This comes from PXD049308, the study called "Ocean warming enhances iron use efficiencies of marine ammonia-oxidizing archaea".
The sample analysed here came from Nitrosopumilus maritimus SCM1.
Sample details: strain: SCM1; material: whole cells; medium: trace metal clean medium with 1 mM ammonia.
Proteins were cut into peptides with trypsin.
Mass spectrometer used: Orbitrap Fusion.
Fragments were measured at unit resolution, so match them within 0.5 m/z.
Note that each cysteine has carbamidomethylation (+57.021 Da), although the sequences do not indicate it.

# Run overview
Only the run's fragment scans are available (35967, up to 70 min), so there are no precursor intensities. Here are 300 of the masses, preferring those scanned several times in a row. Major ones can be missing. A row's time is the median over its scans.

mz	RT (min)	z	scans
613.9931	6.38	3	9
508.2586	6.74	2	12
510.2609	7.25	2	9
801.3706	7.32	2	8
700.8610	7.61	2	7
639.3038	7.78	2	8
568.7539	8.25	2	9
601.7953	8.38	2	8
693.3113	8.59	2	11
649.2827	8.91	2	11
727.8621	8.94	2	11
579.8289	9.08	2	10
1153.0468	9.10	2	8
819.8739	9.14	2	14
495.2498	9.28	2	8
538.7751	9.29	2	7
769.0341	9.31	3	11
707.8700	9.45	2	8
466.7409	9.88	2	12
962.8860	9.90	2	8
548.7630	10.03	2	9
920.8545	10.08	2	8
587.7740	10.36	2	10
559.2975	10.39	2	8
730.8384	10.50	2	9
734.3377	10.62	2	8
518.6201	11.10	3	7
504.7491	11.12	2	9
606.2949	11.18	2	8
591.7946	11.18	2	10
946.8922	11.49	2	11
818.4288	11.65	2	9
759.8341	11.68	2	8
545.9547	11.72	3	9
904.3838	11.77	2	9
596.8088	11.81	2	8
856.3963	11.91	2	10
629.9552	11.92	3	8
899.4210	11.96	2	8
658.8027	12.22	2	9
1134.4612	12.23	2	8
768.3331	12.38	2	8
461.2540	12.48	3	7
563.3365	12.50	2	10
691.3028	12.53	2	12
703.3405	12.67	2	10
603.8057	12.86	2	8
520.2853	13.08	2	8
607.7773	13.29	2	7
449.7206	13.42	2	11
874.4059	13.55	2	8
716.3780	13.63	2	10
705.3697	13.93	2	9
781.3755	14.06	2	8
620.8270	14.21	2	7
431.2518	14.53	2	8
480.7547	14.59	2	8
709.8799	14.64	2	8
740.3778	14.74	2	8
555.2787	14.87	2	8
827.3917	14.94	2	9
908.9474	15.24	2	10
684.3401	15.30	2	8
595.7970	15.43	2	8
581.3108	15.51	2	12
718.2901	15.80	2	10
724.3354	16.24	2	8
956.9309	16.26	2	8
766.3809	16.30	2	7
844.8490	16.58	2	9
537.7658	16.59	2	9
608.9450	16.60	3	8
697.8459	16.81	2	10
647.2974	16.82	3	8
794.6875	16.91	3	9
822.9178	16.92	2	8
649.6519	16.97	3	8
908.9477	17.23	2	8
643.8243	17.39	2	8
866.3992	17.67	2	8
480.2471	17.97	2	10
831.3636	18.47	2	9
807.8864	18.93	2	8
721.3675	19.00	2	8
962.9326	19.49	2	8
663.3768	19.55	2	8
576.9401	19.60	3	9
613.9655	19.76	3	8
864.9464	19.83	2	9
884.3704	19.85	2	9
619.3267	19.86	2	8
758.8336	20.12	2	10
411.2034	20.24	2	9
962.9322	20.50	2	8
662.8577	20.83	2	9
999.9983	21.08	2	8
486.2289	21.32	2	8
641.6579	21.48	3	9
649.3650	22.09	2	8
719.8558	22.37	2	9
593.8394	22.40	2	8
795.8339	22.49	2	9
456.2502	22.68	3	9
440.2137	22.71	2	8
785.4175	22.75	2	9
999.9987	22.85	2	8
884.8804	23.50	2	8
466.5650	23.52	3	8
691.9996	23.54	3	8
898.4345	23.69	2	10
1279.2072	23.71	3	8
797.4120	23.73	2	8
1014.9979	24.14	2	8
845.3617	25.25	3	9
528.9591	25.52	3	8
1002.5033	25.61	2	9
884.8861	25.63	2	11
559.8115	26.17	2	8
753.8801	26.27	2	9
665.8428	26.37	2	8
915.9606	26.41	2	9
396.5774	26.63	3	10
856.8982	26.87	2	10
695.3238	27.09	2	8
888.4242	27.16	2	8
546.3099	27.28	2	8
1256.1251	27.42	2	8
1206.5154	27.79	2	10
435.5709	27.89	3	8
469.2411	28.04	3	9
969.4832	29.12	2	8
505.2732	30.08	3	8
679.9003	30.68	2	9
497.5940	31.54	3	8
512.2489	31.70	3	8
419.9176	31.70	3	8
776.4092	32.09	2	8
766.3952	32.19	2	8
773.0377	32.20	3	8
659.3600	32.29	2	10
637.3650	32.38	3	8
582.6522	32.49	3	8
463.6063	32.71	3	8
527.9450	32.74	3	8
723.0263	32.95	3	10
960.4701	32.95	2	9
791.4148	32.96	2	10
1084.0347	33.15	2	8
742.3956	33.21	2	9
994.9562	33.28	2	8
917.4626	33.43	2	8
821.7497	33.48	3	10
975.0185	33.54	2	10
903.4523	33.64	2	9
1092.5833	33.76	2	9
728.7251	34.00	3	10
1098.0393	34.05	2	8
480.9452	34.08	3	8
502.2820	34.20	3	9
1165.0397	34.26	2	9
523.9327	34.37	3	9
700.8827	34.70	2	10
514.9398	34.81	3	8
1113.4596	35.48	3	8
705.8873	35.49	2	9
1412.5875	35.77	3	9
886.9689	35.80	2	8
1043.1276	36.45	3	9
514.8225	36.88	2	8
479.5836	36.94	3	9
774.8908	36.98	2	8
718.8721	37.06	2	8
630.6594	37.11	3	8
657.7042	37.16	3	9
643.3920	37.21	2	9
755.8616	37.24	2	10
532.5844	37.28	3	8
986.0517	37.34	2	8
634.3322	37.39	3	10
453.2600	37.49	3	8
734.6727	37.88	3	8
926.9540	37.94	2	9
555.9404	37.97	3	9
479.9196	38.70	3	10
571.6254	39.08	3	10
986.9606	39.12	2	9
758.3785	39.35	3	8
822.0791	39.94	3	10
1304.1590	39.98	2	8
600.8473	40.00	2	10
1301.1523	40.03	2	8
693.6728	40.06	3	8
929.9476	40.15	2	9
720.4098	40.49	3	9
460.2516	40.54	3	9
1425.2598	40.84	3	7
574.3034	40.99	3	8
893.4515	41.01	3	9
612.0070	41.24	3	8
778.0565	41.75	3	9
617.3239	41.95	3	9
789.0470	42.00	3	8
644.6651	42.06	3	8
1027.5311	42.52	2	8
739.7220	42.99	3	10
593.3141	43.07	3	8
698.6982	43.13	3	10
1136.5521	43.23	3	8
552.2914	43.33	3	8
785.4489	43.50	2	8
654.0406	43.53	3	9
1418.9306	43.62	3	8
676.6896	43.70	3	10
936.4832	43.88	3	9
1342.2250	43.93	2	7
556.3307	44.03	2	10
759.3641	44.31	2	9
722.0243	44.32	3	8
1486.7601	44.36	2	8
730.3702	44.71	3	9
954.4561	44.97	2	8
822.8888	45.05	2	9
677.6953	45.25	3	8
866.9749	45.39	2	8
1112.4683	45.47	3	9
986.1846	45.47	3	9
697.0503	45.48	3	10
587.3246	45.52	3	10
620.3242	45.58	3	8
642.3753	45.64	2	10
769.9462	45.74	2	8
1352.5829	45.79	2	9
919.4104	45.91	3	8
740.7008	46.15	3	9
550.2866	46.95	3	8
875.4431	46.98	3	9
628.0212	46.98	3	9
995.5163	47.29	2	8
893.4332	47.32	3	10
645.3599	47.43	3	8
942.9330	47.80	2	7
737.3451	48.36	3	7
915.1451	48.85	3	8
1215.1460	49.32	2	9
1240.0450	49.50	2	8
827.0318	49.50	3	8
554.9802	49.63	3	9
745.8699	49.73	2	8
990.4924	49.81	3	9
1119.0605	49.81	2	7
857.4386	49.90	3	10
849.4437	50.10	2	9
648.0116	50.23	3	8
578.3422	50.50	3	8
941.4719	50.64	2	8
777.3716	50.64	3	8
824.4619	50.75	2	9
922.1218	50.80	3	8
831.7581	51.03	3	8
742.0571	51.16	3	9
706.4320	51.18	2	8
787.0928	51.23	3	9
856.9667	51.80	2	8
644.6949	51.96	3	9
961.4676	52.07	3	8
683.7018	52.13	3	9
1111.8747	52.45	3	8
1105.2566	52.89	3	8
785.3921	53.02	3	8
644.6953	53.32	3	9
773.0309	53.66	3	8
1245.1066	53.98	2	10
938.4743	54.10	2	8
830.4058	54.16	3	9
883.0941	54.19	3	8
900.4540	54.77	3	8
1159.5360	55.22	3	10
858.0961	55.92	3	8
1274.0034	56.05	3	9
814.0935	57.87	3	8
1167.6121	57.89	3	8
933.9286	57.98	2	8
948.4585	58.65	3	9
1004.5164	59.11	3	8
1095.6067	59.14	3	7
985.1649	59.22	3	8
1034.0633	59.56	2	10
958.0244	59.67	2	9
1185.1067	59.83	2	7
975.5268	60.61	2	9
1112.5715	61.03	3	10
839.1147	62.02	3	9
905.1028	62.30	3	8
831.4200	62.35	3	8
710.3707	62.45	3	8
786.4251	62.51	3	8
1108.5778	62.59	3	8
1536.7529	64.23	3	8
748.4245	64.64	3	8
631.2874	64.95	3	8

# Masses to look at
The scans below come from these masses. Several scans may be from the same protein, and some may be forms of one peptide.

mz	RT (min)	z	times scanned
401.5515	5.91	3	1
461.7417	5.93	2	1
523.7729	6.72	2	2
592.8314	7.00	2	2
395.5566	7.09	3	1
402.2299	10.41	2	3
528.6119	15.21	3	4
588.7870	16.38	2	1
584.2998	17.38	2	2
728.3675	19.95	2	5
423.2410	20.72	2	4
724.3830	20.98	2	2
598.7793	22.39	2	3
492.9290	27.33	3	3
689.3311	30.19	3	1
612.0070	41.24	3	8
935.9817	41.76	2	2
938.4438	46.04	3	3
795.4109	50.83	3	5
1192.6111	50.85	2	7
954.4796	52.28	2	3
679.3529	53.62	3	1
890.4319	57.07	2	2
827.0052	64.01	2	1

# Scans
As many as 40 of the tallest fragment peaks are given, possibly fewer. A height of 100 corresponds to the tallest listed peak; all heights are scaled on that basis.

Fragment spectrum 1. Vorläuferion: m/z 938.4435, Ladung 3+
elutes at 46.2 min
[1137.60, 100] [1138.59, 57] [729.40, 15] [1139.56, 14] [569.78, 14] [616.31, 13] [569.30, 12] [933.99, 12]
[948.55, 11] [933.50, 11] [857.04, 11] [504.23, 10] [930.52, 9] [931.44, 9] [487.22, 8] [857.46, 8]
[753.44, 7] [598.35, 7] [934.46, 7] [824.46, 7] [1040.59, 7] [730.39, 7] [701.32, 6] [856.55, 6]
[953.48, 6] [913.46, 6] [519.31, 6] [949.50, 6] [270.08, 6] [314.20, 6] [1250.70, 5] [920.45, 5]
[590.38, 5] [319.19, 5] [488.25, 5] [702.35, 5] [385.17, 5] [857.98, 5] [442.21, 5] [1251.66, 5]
Putative peptide: GFNANPFSIPDGMSQIPSEAYATAEAK (confidence 0.90)
Protein: A-type ATP synthase subunit I (Nmar_1693, A9A2R2)
Matched peaks:
b3	319.19
b5-NH3	487.22
b5	504.23
y5	519.31
y11²⁺	569.30
y6	590.38
y7	753.44
y8	824.46
b9-H2O	930.52
y18²⁺	933.50
b9	948.55
b9 M+1	949.50
y9	953.48
y10	1040.59
y11	1137.60
y11 M+1	1138.59
y12	1250.70
y12 M+1	1251.66

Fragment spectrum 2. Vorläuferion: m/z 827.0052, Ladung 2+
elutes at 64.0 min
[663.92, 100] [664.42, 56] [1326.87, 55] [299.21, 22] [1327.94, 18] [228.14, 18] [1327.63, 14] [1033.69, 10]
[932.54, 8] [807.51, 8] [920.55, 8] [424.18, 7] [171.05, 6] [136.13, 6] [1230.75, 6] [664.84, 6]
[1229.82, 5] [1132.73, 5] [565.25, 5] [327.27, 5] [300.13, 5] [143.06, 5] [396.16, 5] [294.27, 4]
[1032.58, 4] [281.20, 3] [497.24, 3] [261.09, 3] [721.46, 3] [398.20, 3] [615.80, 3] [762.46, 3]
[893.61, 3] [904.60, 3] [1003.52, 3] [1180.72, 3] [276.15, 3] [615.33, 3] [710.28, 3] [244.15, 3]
Putative peptide: GLGVPPTVGILEILFK (confidence 0.99)
Protein: A-type ATP synthase subunit I (Nmar_1693, A9A2R2)
Matched peaks:
a2	143.06
b2	171.05
b3	228.14
y2-H2O	276.15
y2	294.27
a4	299.21
b4	327.27
b5	424.18
y11²⁺	615.33
y12²⁺	663.92
b8	721.46
y6	762.46
y8	932.54
y10	1132.73
y11	1229.82
y12	1326.87

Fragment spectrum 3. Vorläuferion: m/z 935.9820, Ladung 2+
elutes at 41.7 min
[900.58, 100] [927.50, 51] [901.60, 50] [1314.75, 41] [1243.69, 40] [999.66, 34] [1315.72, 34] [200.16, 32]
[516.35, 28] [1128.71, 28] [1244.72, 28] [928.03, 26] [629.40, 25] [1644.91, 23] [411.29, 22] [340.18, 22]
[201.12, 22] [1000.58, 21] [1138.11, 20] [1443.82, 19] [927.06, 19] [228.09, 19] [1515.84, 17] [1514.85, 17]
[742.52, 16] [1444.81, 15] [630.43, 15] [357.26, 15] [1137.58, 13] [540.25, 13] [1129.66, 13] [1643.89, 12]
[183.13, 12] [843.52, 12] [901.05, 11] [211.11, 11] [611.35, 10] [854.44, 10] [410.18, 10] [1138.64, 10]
Putative peptide: QVEAEADEVGTIINNLR (confidence 0.99)
Protein: Uncharacterized protein (Nmar_0031, A9A522)
Matched peaks:
a2	200.16
b2-NH3	211.11
b2	228.09
b3-NH3	340.18
b3	357.26
b4-H2O	410.18
b4-NH3	411.29
y4	516.35
b5-NH3	540.25
b6-NH3	611.35
y5	629.40
y6	742.52
y7	843.52
b8-H2O	854.44
y8	900.58
prec-H2O²⁺	927.06
y9	999.66
y9 M+1	1000.58
y10	1128.71
y10 M+1	1129.66
y11	1243.69
y11 M+1	1244.72
y12	1314.75
y12 M+1	1315.72
y13	1443.82
y13 M+1	1444.81
y14	1514.85
y14 M+1	1515.84
y15	1643.89

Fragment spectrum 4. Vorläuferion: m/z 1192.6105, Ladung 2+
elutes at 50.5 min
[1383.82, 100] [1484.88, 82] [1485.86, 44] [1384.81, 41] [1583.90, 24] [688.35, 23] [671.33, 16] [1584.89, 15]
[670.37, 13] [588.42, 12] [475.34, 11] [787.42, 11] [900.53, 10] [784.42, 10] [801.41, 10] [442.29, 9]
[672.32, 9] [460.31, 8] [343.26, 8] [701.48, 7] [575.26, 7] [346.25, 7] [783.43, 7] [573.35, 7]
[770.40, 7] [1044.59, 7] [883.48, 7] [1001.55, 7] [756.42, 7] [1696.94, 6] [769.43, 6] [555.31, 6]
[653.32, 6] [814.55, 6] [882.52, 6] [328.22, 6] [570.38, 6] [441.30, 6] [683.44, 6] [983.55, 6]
Putative peptide: IDTENDLVTPEIDDLLLEAQK (confidence 0.99)
Protein: A-type ATP synthase subunit I (Nmar_1693, A9A2R2)
Matched peaks:
y3-H2O	328.22
y3	346.25
b4-H2O	441.30
b4-NH3	442.29
y4	475.34
b5-H2O	555.31
b5	573.35
y5	588.42
b6-H2O	670.37
b6-NH3	671.33
b6-NH3 M+1	672.32
b6	688.35
y6	701.48
b7-H2O	783.43
b7-NH3	784.42
b7	801.41
y7	814.55
b8-H2O	882.52
b8-NH3	883.48
b8	900.53
b9-H2O	983.55
b9	1001.55
y9	1044.59
y12	1383.82
y12 M+1	1384.81
y13	1484.88
y13 M+1	1485.86
y14	1583.90
y14 M+1	1584.89
y15	1696.94

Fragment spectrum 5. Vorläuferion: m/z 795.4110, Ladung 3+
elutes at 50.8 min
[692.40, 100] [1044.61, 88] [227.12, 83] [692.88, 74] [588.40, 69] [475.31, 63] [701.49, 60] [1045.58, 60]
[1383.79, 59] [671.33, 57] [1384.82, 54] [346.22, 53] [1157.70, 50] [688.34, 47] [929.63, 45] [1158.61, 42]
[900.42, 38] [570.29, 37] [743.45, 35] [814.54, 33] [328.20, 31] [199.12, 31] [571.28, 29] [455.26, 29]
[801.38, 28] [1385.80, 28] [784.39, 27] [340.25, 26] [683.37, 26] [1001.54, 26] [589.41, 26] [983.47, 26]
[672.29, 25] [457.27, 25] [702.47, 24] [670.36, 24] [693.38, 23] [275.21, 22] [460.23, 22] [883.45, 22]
Same neutral mass as scan 4, in a different charge state and at about the same time. Recurring here: that scan's b9, y3, y4, y5, y6, y7, y9 and y12.
Putative peptide: IDTENDLVTPEIDDLLLEAQK (confidence 0.99)
Protein: A-type ATP synthase subunit I (Nmar_1693, A9A2R2)
Matched peaks:
y2	275.21
y3-H2O	328.20
y3	346.22
y4-H2O	457.27
y4	475.31
y5	588.40
y5 M+1	589.41
b6-H2O	670.36
y12-H2O²⁺ or y6-H2O	683.37
b6	688.34
y12²⁺	692.40
y6	701.49
y6 M+1	702.47
b7-NH3	784.39
b7	801.38
y7	814.54
b8-NH3	883.45
b8	900.42
y8	929.63
b9-H2O	983.47
b9	1001.54
y9	1044.61
y9 M+1	1045.58
y10	1157.70
y10 M+1	1158.61
y12	1383.79
y12 M+1	1384.82

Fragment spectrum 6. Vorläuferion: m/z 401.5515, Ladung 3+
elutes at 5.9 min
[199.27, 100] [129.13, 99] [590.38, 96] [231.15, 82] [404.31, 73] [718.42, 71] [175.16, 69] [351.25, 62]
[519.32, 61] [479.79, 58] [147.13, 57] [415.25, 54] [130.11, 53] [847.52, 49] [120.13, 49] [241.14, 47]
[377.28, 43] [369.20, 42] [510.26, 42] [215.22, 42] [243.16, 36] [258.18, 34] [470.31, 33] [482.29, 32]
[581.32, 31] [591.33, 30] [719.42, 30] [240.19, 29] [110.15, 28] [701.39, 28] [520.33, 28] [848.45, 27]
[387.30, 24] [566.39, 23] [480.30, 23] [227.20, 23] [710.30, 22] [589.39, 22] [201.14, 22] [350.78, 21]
Putative peptide: LLEEQADTKR (confidence 0.99)
Protein: A-type ATP synthase subunit I (Nmar_1693, A9A2R2)
Matched peaks:
y1	175.16
a2	199.27
b2	227.20
y6³⁺	240.19
y6-H2O²⁺	350.78
y3-NH3	387.30
y3	404.31
y4	519.32
y4 M+1	520.33
y5	590.38
y5 M+1	591.33
y6-NH3	701.39
y6	718.42
y6 M+1	719.42
y7	847.52
y7 M+1	848.45

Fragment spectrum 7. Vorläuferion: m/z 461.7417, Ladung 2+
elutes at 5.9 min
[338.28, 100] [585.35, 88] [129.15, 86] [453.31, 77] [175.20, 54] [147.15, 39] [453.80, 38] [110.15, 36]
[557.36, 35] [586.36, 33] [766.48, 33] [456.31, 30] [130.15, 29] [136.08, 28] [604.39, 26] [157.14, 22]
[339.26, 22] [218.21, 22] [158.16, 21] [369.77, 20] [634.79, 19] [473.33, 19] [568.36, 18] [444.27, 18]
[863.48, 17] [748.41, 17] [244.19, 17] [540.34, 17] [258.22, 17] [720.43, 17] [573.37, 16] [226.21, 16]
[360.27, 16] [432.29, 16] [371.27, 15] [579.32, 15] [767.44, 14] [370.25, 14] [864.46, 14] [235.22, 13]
Putative peptide: RGIEEYR (confidence 0.99)
Protein: A-type ATP synthase subunit I (Nmar_1693, A9A2R2)
Matched peaks:
a1	129.15
immonium Y	136.08
y1-H2O	157.14
y1	175.20
y2	338.28
b4	456.31
b5-NH3	568.36
y4-NH3	579.32
b5	585.35
b5 M+1	586.36
a6	720.43
b6	748.41
y6	766.48
y6 M+1	767.44

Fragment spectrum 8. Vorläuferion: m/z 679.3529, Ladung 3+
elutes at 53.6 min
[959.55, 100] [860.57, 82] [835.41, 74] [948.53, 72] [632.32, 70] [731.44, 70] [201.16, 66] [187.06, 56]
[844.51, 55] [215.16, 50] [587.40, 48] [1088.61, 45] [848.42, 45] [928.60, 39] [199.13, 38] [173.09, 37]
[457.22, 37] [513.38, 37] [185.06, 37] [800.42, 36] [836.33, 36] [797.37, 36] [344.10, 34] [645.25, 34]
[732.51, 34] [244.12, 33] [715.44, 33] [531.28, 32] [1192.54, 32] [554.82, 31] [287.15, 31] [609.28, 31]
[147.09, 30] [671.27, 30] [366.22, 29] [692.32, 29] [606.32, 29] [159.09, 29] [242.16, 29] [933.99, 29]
Putative peptide: KDYEIGEIEDLVEDLKK (confidence 0.99)
Protein: A-type ATP synthase subunit I (Nmar_1693, A9A2R2)
Matched peaks:
y1	147.09
b2	244.12
y6²⁺	366.22
y5	632.32
y6	731.44
y6 M+1	732.51
b7	835.41
b7 M+1	836.33
y7	844.51
b8	948.53
y8	959.55
y9	1088.61
b10	1192.54

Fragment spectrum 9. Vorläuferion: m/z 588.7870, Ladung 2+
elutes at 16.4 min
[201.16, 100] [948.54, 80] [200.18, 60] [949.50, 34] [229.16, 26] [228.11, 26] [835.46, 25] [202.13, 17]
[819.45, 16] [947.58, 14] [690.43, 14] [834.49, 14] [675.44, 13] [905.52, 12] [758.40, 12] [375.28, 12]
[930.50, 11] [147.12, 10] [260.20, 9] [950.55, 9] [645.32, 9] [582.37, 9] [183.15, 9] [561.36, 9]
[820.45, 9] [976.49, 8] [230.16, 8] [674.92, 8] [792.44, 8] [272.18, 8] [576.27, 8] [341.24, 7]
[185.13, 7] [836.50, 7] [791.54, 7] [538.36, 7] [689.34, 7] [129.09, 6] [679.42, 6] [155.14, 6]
Putative peptide: DIEEESVDIK (confidence 0.99)
Protein: Uncharacterized protein (Nmar_0031, A9A522)
Matched peaks:
y1-H2O	129.09
y1	147.12
a2	201.16
b2	229.16
y2	260.20
y5-H2O²⁺	272.18
b3-NH3	341.24
y3	375.28
y5	561.36
y6	690.43
y7	819.45
y7 M+1	820.45
y8-H2O	930.50
y8	948.54
y8 M+1	949.50

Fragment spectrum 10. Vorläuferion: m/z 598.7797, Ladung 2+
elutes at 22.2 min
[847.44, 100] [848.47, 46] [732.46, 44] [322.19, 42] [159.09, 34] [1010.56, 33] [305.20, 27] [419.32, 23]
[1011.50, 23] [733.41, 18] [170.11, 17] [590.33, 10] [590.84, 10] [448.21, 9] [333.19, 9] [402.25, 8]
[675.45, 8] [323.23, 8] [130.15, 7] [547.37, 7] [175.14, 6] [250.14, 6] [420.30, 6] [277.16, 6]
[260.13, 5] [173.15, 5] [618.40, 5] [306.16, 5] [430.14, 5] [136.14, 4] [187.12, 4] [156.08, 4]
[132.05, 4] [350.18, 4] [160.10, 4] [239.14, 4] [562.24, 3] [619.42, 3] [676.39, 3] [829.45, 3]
Putative peptide: WYDGGAQPFR (confidence 0.99)
Protein: A-type ATP synthase subunit I (Nmar_1693, A9A2R2)
Matched peaks:
immonium Y	136.14
y1	175.14
y2-NH3	305.20
a2 or y2	322.19
b2-NH3	333.19
b2	350.18
y3-NH3	402.25
y3	419.32
y3 M+1	420.30
b3-NH3	448.21
y4	547.37
b5-NH3	562.24
y5	618.40
y6	675.45
y6 M+1	676.39
y7	732.46
y7 M+1	733.41
y8-H2O	829.45
y8	847.44
y8 M+1	848.47
y9	1010.56
y9 M+1	1011.50

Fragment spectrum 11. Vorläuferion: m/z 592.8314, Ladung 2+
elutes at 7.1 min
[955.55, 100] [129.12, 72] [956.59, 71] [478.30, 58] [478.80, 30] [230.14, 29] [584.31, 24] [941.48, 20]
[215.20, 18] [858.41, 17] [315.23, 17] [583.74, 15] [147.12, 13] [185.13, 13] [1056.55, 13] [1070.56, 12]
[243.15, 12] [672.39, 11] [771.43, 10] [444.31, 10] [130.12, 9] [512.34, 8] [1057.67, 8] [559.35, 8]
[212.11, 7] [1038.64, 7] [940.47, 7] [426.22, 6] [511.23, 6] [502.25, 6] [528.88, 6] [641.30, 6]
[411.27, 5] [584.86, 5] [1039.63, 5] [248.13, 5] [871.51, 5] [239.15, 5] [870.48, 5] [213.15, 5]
Putative peptide: KTPSVIDEPAK (confidence 0.99)
Protein: A-type ATP synthase subunit I (Nmar_1693, A9A2R2)
Matched peaks:
y1-H2O	129.12
y1	147.12
b2-H2O	212.11
b2	230.14
y3	315.23
y4-H2O	426.22
y4	444.31
y9²⁺	478.30
y10²⁺	528.88
y5	559.35
prec-H2O²⁺	583.74
y6	672.39
y7	771.43
y8	858.41
b8	870.48
y9	955.55
y9 M+1	956.59
y10	1056.55
y10 M+1	1057.67

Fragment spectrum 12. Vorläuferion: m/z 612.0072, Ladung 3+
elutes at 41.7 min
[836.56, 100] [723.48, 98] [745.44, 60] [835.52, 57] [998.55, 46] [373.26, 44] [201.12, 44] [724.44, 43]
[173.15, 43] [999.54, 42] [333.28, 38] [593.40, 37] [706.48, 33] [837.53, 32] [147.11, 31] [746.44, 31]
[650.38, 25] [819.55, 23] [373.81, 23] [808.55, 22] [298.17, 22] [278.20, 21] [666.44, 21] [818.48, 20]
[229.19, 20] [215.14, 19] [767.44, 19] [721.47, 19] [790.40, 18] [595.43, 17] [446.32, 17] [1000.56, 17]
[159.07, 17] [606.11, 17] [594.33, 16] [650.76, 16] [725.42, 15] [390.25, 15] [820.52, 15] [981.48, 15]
Putative peptide: QVRPELIYNQFIWK (confidence 0.99)
Protein: A-type ATP synthase subunit I (Nmar_1693, A9A2R2)
Matched peaks:
y1	147.11
immonium W	159.07
y2	333.28
y3	446.32
y4	593.40
y4 M+1	594.33
prec-H2O³⁺	606.11
b6-NH3	706.48
y5	721.47
b6	723.48
b6 M+1	724.44
y6-NH3	818.48
b7-NH3	819.55
b7-NH3 M+1	820.52
y6	835.52
b7	836.56
b7 M+1	837.53
y7-NH3	981.48
y7	998.55

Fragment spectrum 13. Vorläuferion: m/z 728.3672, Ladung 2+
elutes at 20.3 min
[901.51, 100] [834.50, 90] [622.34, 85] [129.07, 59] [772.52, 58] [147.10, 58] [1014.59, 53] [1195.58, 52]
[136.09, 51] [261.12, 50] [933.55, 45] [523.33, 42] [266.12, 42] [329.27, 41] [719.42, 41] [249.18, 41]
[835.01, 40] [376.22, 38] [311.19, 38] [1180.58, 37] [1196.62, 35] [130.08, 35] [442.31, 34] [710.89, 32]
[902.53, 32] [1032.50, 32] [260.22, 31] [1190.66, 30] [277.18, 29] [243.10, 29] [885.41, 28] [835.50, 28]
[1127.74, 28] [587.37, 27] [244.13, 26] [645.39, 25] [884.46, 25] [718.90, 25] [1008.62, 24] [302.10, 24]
Putative peptide: HQEQVPTLFDNK (confidence 0.99)
Protein: A-type ATP synthase subunit I (Nmar_1693, A9A2R2)
Matched peaks:
y1-H2O	129.07
y1	147.10
y2-H2O	243.10
b2-NH3	249.18
y2	261.12
b2	266.12
y3	376.22
y4	523.33
b5	622.34
prec-H2O²⁺	718.90
y7	834.50
y8	933.55
y10	1190.66
b10	1195.58
b10 M+1	1196.62

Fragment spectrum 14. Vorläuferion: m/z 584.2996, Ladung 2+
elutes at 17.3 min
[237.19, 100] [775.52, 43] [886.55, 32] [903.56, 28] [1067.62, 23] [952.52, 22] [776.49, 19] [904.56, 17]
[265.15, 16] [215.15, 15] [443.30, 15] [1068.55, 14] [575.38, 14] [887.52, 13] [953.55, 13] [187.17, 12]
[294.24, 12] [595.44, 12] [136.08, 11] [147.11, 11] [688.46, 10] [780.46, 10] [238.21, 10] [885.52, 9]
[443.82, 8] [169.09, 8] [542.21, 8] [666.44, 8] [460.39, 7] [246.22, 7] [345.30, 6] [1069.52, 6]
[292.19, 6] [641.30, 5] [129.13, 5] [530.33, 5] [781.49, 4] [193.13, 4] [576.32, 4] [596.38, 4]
Putative peptide: TYQSIDDVVK (confidence 0.99)
Protein: A-type ATP synthase subunit I (Nmar_1693, A9A2R2)
Matched peaks:
y1-H2O	129.13
immonium Y	136.08
y1	147.11
a2	237.19
y2	246.22
b2	265.15
y3	345.30
y4-NH3 or y8-H2O²⁺	443.30
y4	460.39
y6	688.46
y7	775.52
y7 M+1	776.49
y8-H2O	885.52
y8-NH3	886.55
y8-NH3 M+1	887.52
y8	903.56
y8 M+1	904.56

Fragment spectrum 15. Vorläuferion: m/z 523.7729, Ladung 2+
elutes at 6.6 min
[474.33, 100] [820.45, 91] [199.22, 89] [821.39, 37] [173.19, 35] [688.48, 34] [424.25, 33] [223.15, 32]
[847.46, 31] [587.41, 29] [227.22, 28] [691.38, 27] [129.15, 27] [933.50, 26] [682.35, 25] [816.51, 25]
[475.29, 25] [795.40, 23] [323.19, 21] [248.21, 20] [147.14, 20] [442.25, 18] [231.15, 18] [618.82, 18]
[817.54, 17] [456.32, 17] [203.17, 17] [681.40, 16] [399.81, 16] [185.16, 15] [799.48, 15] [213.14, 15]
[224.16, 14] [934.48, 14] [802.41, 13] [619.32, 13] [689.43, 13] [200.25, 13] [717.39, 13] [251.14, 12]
Compared with scan 6, this peptide measures about 156.10 Da lighter. Recurring here: that scan's b2. Shifted by that mass: that scan's y3 to 248.21 (y2 here), y7 to 691.38 (y6 here).
Putative peptide: LLEEQADTK (confidence 0.99)
Protein: A-type ATP synthase subunit I (Nmar_1693, A9A2R2)
Matched peaks:
y1-H2O	129.15
y1	147.14
a2	199.22
b2	227.22
y2-NH3	231.15
y2	248.21
y6	691.38
b7	799.48
y7-H2O	802.41
y7	820.45
y7 M+1	821.39
y8	933.50
y8 M+1	934.48

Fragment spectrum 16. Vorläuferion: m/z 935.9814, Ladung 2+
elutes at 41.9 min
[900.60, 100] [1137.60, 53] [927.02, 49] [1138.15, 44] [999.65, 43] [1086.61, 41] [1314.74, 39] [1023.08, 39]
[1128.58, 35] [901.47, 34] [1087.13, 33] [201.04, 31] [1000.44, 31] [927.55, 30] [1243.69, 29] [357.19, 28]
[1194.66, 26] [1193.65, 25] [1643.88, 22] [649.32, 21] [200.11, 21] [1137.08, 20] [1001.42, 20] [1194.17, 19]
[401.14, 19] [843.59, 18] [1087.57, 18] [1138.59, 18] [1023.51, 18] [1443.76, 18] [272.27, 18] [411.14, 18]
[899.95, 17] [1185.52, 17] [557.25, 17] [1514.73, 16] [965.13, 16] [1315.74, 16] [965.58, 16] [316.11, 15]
Same precursor as scan 3 and at about the same time. Recurring here: scan 3's y8, y9, y10, y11, y12, y13, y14 and y15.
Putative peptide: QVEAEADEVGTIINNLR (confidence 0.99)
Protein: Uncharacterized protein (Nmar_0031, A9A522)
Matched peaks:
a2	200.11
b3	357.19
b4-NH3	411.14
b5	557.25
y7	843.59
y8	900.60
y8 M+1	901.47
prec-H2O²⁺	927.02
y9	999.65
y10	1128.58
y11	1243.69
y12	1314.74
y12 M+1	1315.74
y13	1443.76
y14	1514.73
y15	1643.88

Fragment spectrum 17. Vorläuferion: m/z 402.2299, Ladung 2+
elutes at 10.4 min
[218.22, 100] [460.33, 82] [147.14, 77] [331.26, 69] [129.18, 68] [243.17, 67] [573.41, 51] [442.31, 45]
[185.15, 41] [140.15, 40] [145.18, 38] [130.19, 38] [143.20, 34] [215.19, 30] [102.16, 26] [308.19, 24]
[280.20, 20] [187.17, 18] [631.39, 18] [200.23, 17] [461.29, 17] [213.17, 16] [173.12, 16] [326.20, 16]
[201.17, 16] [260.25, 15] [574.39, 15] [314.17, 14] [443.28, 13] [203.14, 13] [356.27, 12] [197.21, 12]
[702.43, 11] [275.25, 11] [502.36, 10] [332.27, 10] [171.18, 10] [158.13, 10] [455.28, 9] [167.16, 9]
Putative peptide: ETLEIAK (confidence 0.35); alternatively ETLELAK (confidence 0.35); alternatively TIEEIAK (confidence 0.30)
Protein: A-type ATP synthase subunit I (Nmar_1693, A9A2R2), if the peptide is right
Matched peaks, assuming the first:
a1	102.16
y1-H2O	129.18
y1	147.14
y2-H2O	200.23
a2	203.14
b2-H2O	213.17
y2	218.22
b3-H2O	326.20
y3	331.26
b4-H2O	455.28
y4	460.33
y4 M+1	461.29
y5	573.41
y5 M+1	574.39

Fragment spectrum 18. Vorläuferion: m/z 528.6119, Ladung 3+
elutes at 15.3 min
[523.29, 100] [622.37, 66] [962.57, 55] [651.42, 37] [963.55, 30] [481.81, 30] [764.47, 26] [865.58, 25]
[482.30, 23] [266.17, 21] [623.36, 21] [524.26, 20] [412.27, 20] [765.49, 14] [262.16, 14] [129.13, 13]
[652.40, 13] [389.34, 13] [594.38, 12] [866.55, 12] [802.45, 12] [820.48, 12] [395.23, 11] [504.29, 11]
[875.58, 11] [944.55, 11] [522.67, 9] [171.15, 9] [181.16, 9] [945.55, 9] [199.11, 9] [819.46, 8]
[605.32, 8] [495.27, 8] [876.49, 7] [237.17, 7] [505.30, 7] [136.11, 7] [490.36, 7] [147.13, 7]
Relative to scan 13, this peptide measures about 128.09 Da heavier. Recurring here: scan 13's b2, b5 and y1. Moved by the same mass: scan 13's y2 to 389.34 (y3 here), y3 to 504.29 (y4 here), y4 to 651.42 (y5 here), y7 to 962.57 (y8 here).
Putative peptide: HQEQVPTLFDNKK (confidence 0.99)
Protein: A-type ATP synthase subunit I (Nmar_1693, A9A2R2)
Matched peaks:
y1-H2O	129.13
y1	147.13
b4²⁺	262.16
b2	266.17
y3	389.34
b3	395.23
y8²⁺	481.81
a4	495.27
y4	504.29
b4	523.29
b4 M+1	524.26
a5	594.38
b5-NH3	605.32
b5	622.37
b5 M+1	623.36
y5	651.42
y5 M+1	652.40
y6	764.47
y6 M+1	765.49
b7-H2O	802.45
b7	820.48
y7	865.58
y7 M+1	866.55
y8-H2O	944.55
y8	962.57
y8 M+1	963.55

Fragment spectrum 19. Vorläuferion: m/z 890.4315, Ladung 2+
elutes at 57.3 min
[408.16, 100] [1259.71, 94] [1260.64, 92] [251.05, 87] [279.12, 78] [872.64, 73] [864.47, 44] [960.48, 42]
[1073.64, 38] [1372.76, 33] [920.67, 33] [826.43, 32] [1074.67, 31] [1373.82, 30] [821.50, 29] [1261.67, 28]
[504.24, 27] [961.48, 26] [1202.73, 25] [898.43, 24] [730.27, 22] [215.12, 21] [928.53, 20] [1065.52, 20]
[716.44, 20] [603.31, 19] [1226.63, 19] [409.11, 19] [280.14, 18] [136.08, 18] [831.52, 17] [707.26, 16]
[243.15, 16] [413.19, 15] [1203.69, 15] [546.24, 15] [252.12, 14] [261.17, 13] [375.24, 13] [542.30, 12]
Putative peptide: DYEIGEIEDLVEDLK (confidence 0.99)
Protein: A-type ATP synthase subunit I (Nmar_1693, A9A2R2)
Matched peaks:
immonium Y	136.08
y2-NH3	243.15
a2	251.05
b2-H2O	261.17
b2	279.12
y3	375.24
b3	408.16
b3 M+1	409.11
y4	504.24
y5	603.31
b6	707.26
y6	716.44
y7	831.52
y8	960.48
y8 M+1	961.48
y9	1073.64
y9 M+1	1074.67
y10	1202.73
y10 M+1	1203.69
y11	1259.71
y11 M+1	1260.64
y12	1372.76
y12 M+1	1373.82

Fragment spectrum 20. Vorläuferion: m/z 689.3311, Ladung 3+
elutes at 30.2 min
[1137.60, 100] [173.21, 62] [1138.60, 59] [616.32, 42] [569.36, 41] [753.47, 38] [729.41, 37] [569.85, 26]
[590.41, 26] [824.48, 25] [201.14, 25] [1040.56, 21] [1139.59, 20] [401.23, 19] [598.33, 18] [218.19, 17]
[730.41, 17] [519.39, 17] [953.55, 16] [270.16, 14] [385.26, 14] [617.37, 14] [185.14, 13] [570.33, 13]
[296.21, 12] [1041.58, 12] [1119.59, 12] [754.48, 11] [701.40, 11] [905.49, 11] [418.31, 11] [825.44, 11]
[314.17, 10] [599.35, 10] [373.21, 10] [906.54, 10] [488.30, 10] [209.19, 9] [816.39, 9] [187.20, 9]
Against scan 1, this peptide measures about 747.34 Da lighter. Shared peaks include scan 1's y5, y6, y7, y8, y9, y10, y11 and y11²⁺. Moved by the same mass: that scan's b9 to 201.14 (b2 here).
Putative peptide: SIPDGMSQIPSEAYATAEAK (confidence 0.99)
Protein: A-type ATP synthase subunit I (Nmar_1693, A9A2R2)
Matched peaks:
a2	173.21
b2	201.14
y2	218.19
a3	270.16
a4	385.26
y4-NH3	401.23
y4	418.31
y5	519.39
y11²⁺	569.36
y6	590.41
y7	753.47
y7 M+1	754.48
b8	816.39
y8	824.48
y8 M+1	825.44
y9	953.55
y10	1040.56
y10 M+1	1041.58
y11-H2O	1119.59
y11	1137.60
y11 M+1	1138.60

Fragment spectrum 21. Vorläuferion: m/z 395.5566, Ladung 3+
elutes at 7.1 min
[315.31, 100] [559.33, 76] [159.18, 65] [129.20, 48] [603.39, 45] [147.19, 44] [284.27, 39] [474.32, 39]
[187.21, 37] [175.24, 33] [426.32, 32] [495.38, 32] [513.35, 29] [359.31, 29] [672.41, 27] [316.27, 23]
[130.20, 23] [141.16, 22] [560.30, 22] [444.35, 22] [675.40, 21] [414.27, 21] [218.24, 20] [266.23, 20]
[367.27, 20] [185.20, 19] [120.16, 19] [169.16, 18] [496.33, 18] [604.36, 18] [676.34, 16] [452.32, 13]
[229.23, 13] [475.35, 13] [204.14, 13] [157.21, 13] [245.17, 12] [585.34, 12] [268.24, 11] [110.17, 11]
Same neutral mass as scan 11, at another charge and at about the same time. Shared peaks include that scan's y1, y3, y4, y5 and y6.
Putative peptide: KTPSVIDEPAK (confidence 0.99)
Protein: A-type ATP synthase subunit I (Nmar_1693, A9A2R2)
Matched peaks:
y1-H2O	129.20
y1	147.19
y2	218.24
y3	315.31
b4	414.27
y4	444.35
b5-H2O	495.38
b5	513.35
y5	559.33
y5 M+1	560.30
y6	672.41

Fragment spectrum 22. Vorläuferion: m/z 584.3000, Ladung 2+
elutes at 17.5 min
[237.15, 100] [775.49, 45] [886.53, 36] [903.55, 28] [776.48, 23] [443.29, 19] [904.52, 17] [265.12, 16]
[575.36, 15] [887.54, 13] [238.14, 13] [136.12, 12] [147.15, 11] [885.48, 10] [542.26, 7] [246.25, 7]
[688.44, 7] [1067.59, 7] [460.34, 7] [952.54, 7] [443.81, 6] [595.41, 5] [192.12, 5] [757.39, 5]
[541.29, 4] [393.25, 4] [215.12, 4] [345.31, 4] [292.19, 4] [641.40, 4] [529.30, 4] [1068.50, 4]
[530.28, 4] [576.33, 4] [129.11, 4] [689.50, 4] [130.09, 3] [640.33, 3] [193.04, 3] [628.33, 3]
The same precursor as scan 14 and at about the same time. The peaks in common include scan 14's b2, y1, y2, y3, y4, y6, y7 and y8.
Putative peptide: TYQSIDDVVK (confidence 0.99)
Protein: A-type ATP synthase subunit I (Nmar_1693, A9A2R2)
Matched peaks:
y1-H2O	129.11
immonium Y	136.12
y1	147.15
a2	237.15
y2	246.25
b2	265.12
y3	345.31
b3	393.25
y4-NH3 or y8-H2O²⁺	443.29
y4	460.34
y6	688.44
y6 M+1	689.50
y7-H2O	757.39
y7	775.49
y7 M+1	776.48
y8-H2O	885.48
y8-NH3	886.53
y8-NH3 M+1	887.54
y8	903.55
y8 M+1	904.52

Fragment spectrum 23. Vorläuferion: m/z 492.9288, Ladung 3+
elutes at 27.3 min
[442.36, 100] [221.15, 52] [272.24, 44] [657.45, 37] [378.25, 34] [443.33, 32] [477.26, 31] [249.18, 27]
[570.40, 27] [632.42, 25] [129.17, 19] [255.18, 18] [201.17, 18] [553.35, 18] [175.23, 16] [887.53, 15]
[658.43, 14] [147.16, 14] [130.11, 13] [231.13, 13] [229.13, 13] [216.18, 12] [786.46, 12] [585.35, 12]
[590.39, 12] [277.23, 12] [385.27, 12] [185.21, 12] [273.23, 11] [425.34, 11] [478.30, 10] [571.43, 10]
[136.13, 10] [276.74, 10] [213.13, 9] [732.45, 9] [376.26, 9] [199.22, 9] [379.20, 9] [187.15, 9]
Putative peptide: TFEVITESQGIPR (confidence 0.99)
Protein: A-type ATP synthase subunit I (Nmar_1693, A9A2R2)
Matched peaks:
y1	175.23
a2	221.15
b2-H2O	231.13
b2	249.18
y2-NH3	255.18
y2	272.24
b3	378.25
b3 M+1	379.20
y3	385.27
y4-NH3	425.34
y4	442.36
y4 M+1	443.33
b4	477.26
b4 M+1	478.30
y5-NH3	553.35
y5	570.40
y5 M+1	571.43
b5	590.39
y6	657.45
y6 M+1	658.43
y7	786.46
y8	887.53

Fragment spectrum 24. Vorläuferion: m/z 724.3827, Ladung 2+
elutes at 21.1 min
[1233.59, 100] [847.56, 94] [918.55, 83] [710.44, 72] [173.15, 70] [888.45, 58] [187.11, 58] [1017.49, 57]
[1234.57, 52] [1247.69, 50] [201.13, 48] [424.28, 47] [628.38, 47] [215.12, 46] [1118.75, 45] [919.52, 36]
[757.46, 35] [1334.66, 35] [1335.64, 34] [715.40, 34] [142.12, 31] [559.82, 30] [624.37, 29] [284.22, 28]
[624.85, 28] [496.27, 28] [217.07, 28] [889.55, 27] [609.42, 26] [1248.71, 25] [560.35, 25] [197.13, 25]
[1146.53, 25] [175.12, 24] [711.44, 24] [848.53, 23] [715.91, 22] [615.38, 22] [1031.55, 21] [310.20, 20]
Putative peptide: TVESLAHTISYAR (confidence 0.99)
Protein: A-type ATP synthase subunit I (Nmar_1693, A9A2R2)
Matched peaks:
a2	173.15
y1	175.12
b2	201.13
y7²⁺	424.28
y4	496.27
y10²⁺	559.82
y5	609.42
y11-H2O²⁺	615.38
y11²⁺	624.37
y6	710.44
y6 M+1	711.44
prec-H2O²⁺	715.40
y7	847.56
y7 M+1	848.53
y8	918.55
y8 M+1	919.52
y9	1031.55
y10	1118.75
y11	1247.69
y11 M+1	1248.71

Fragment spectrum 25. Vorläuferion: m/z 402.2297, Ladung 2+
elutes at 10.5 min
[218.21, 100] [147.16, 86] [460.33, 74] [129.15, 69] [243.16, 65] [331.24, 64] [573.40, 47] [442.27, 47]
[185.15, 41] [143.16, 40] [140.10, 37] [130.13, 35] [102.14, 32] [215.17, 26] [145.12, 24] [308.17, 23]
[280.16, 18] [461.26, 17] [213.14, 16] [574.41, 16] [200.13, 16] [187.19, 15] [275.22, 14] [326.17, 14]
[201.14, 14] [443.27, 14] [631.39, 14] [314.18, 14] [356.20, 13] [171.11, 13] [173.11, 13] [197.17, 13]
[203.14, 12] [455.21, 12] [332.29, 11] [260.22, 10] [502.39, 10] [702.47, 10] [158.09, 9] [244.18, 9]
Putative peptide: TIEEIAK (confidence 0.35); alternatively ETLEIAK (confidence 0.25); alternatively ETLELAK (confidence 0.25)
Matched peaks, assuming the first:
y1-H2O	129.15
y1	147.16
a2	187.19
b2-H2O	197.17
y2-H2O	200.13
b2	215.17
y2	218.21
b3-H2O	326.17
y3	331.24
b4-H2O	455.21
y4	460.33
y4 M+1	461.26
y6	702.47

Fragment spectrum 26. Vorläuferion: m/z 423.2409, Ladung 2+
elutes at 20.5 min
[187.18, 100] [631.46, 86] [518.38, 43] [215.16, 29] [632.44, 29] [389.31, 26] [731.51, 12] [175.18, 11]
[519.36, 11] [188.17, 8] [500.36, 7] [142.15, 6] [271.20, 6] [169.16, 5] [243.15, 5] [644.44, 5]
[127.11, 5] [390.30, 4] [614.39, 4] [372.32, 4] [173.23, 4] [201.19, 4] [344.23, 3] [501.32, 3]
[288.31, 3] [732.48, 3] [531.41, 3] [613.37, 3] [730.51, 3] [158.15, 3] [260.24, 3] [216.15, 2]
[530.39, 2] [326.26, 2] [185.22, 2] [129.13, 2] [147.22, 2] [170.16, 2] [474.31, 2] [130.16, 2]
Putative peptide: DVLETLR (confidence 0.99)
Protein: A-type ATP synthase subunit I (Nmar_1693, A9A2R2)
Matched peaks:
y1-NH3	158.15
y1	175.18
a2	187.18
b2	215.16
y2-NH3	271.20
y2	288.31
y3-NH3	372.32
y3	389.31
y3 M+1	390.30
y4-H2O	500.36
y4	518.38
y4 M+1	519.36
a5	530.39
y5-H2O	613.37
y5-NH3	614.39
y5	631.46
y5 M+1	632.44
y6	730.51

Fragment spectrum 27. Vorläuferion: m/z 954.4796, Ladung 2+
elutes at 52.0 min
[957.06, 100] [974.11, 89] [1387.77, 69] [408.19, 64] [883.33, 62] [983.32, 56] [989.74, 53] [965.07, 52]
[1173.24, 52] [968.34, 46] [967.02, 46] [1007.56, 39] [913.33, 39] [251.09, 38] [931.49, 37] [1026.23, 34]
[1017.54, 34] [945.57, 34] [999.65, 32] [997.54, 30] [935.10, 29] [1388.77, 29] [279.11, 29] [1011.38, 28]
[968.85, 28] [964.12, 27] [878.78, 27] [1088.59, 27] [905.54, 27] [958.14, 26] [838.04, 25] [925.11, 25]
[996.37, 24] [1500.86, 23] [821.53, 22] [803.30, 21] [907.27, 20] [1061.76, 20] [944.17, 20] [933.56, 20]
Relative to scan 19, the neutral mass is about 128.10 Da heavier. Shared peaks include scan 19's b2 and b3. Moved by the same mass: that scan's y8 to 1088.59 (y9 here), y11 to 1387.77 (y12 here), y12 to 1500.86 (y13 here).
Putative peptide: DYEIGEIEDLVEDLKK (confidence 0.90)
Protein: A-type ATP synthase subunit I (Nmar_1693, A9A2R2)
Matched peaks:
a2	251.09
b2	279.11
b3	408.19
b8-H2O	931.49
prec-H2O²⁺	945.57
y9	1088.59
y12	1387.77
y12 M+1	1388.77
y13	1500.86

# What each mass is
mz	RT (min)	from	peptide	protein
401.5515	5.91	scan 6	LLEEQADTKR	A-type ATP synthase subunit I (A9A2R2)
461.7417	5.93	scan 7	RGIEEYR	A-type ATP synthase subunit I (A9A2R2)
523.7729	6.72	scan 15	LLEEQADTK	A-type ATP synthase subunit I (A9A2R2)
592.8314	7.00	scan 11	KTPSVIDEPAK	A-type ATP synthase subunit I (A9A2R2)
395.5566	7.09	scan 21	KTPSVIDEPAK	A-type ATP synthase subunit I (A9A2R2)
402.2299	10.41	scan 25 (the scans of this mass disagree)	TIEEIAK (only a guess)	-
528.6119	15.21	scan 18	HQEQVPTLFDNKK	A-type ATP synthase subunit I (A9A2R2)
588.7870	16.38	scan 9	DIEEESVDIK	Uncharacterized protein (A9A522)
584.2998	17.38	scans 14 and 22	TYQSIDDVVK	A-type ATP synthase subunit I (A9A2R2)
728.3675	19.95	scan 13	HQEQVPTLFDNK	A-type ATP synthase subunit I (A9A2R2)
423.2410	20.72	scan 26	DVLETLR	A-type ATP synthase subunit I (A9A2R2)
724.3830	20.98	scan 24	TVESLAHTISYAR	A-type ATP synthase subunit I (A9A2R2)
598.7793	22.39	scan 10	WYDGGAQPFR	A-type ATP synthase subunit I (A9A2R2)
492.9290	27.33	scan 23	TFEVITESQGIPR	A-type ATP synthase subunit I (A9A2R2)
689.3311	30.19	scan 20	SIPDGMSQIPSEAYATAEAK	A-type ATP synthase subunit I (A9A2R2)
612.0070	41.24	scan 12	QVRPELIYNQFIWK	A-type ATP synthase subunit I (A9A2R2)
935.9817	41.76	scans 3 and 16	QVEAEADEVGTIINNLR	Uncharacterized protein (A9A522)
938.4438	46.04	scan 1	GFNANPFSIPDGMSQIPSEAYATAEAK	A-type ATP synthase subunit I (A9A2R2)
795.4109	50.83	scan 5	IDTENDLVTPEIDDLLLEAQK	A-type ATP synthase subunit I (A9A2R2)
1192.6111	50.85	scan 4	IDTENDLVTPEIDDLLLEAQK	A-type ATP synthase subunit I (A9A2R2)
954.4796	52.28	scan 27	DYEIGEIEDLVEDLKK	A-type ATP synthase subunit I (A9A2R2)
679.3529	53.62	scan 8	KDYEIGEIEDLVEDLKK	A-type ATP synthase subunit I (A9A2R2)
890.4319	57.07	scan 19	DYEIGEIEDLVEDLK	A-type ATP synthase subunit I (A9A2R2)
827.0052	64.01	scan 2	GLGVPPTVGILEILFK	A-type ATP synthase subunit I (A9A2R2)

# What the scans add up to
- Scans 1, 2, 4, 5, 6, 7, 8, 10, 11, 12, 13, 14, 15, 18, 19, 20, 21, 22, 23, 24, 26 and 27: 19 peptides of A-type ATP synthase subunit I (Nmar_1693, A9A2R2). These scans cover residues 34-80, 87-130, 210-236, 274-280, 322-334, 338-350, 597-609 and 674-697 of its 699 residues. Scan 17 may belong here too.
- Scans 3, 9 and 16: 2 peptides of Uncharacterized protein (Nmar_0031, A9A522). These scans cover residues 75-84 and 113-129 of its 157 residues.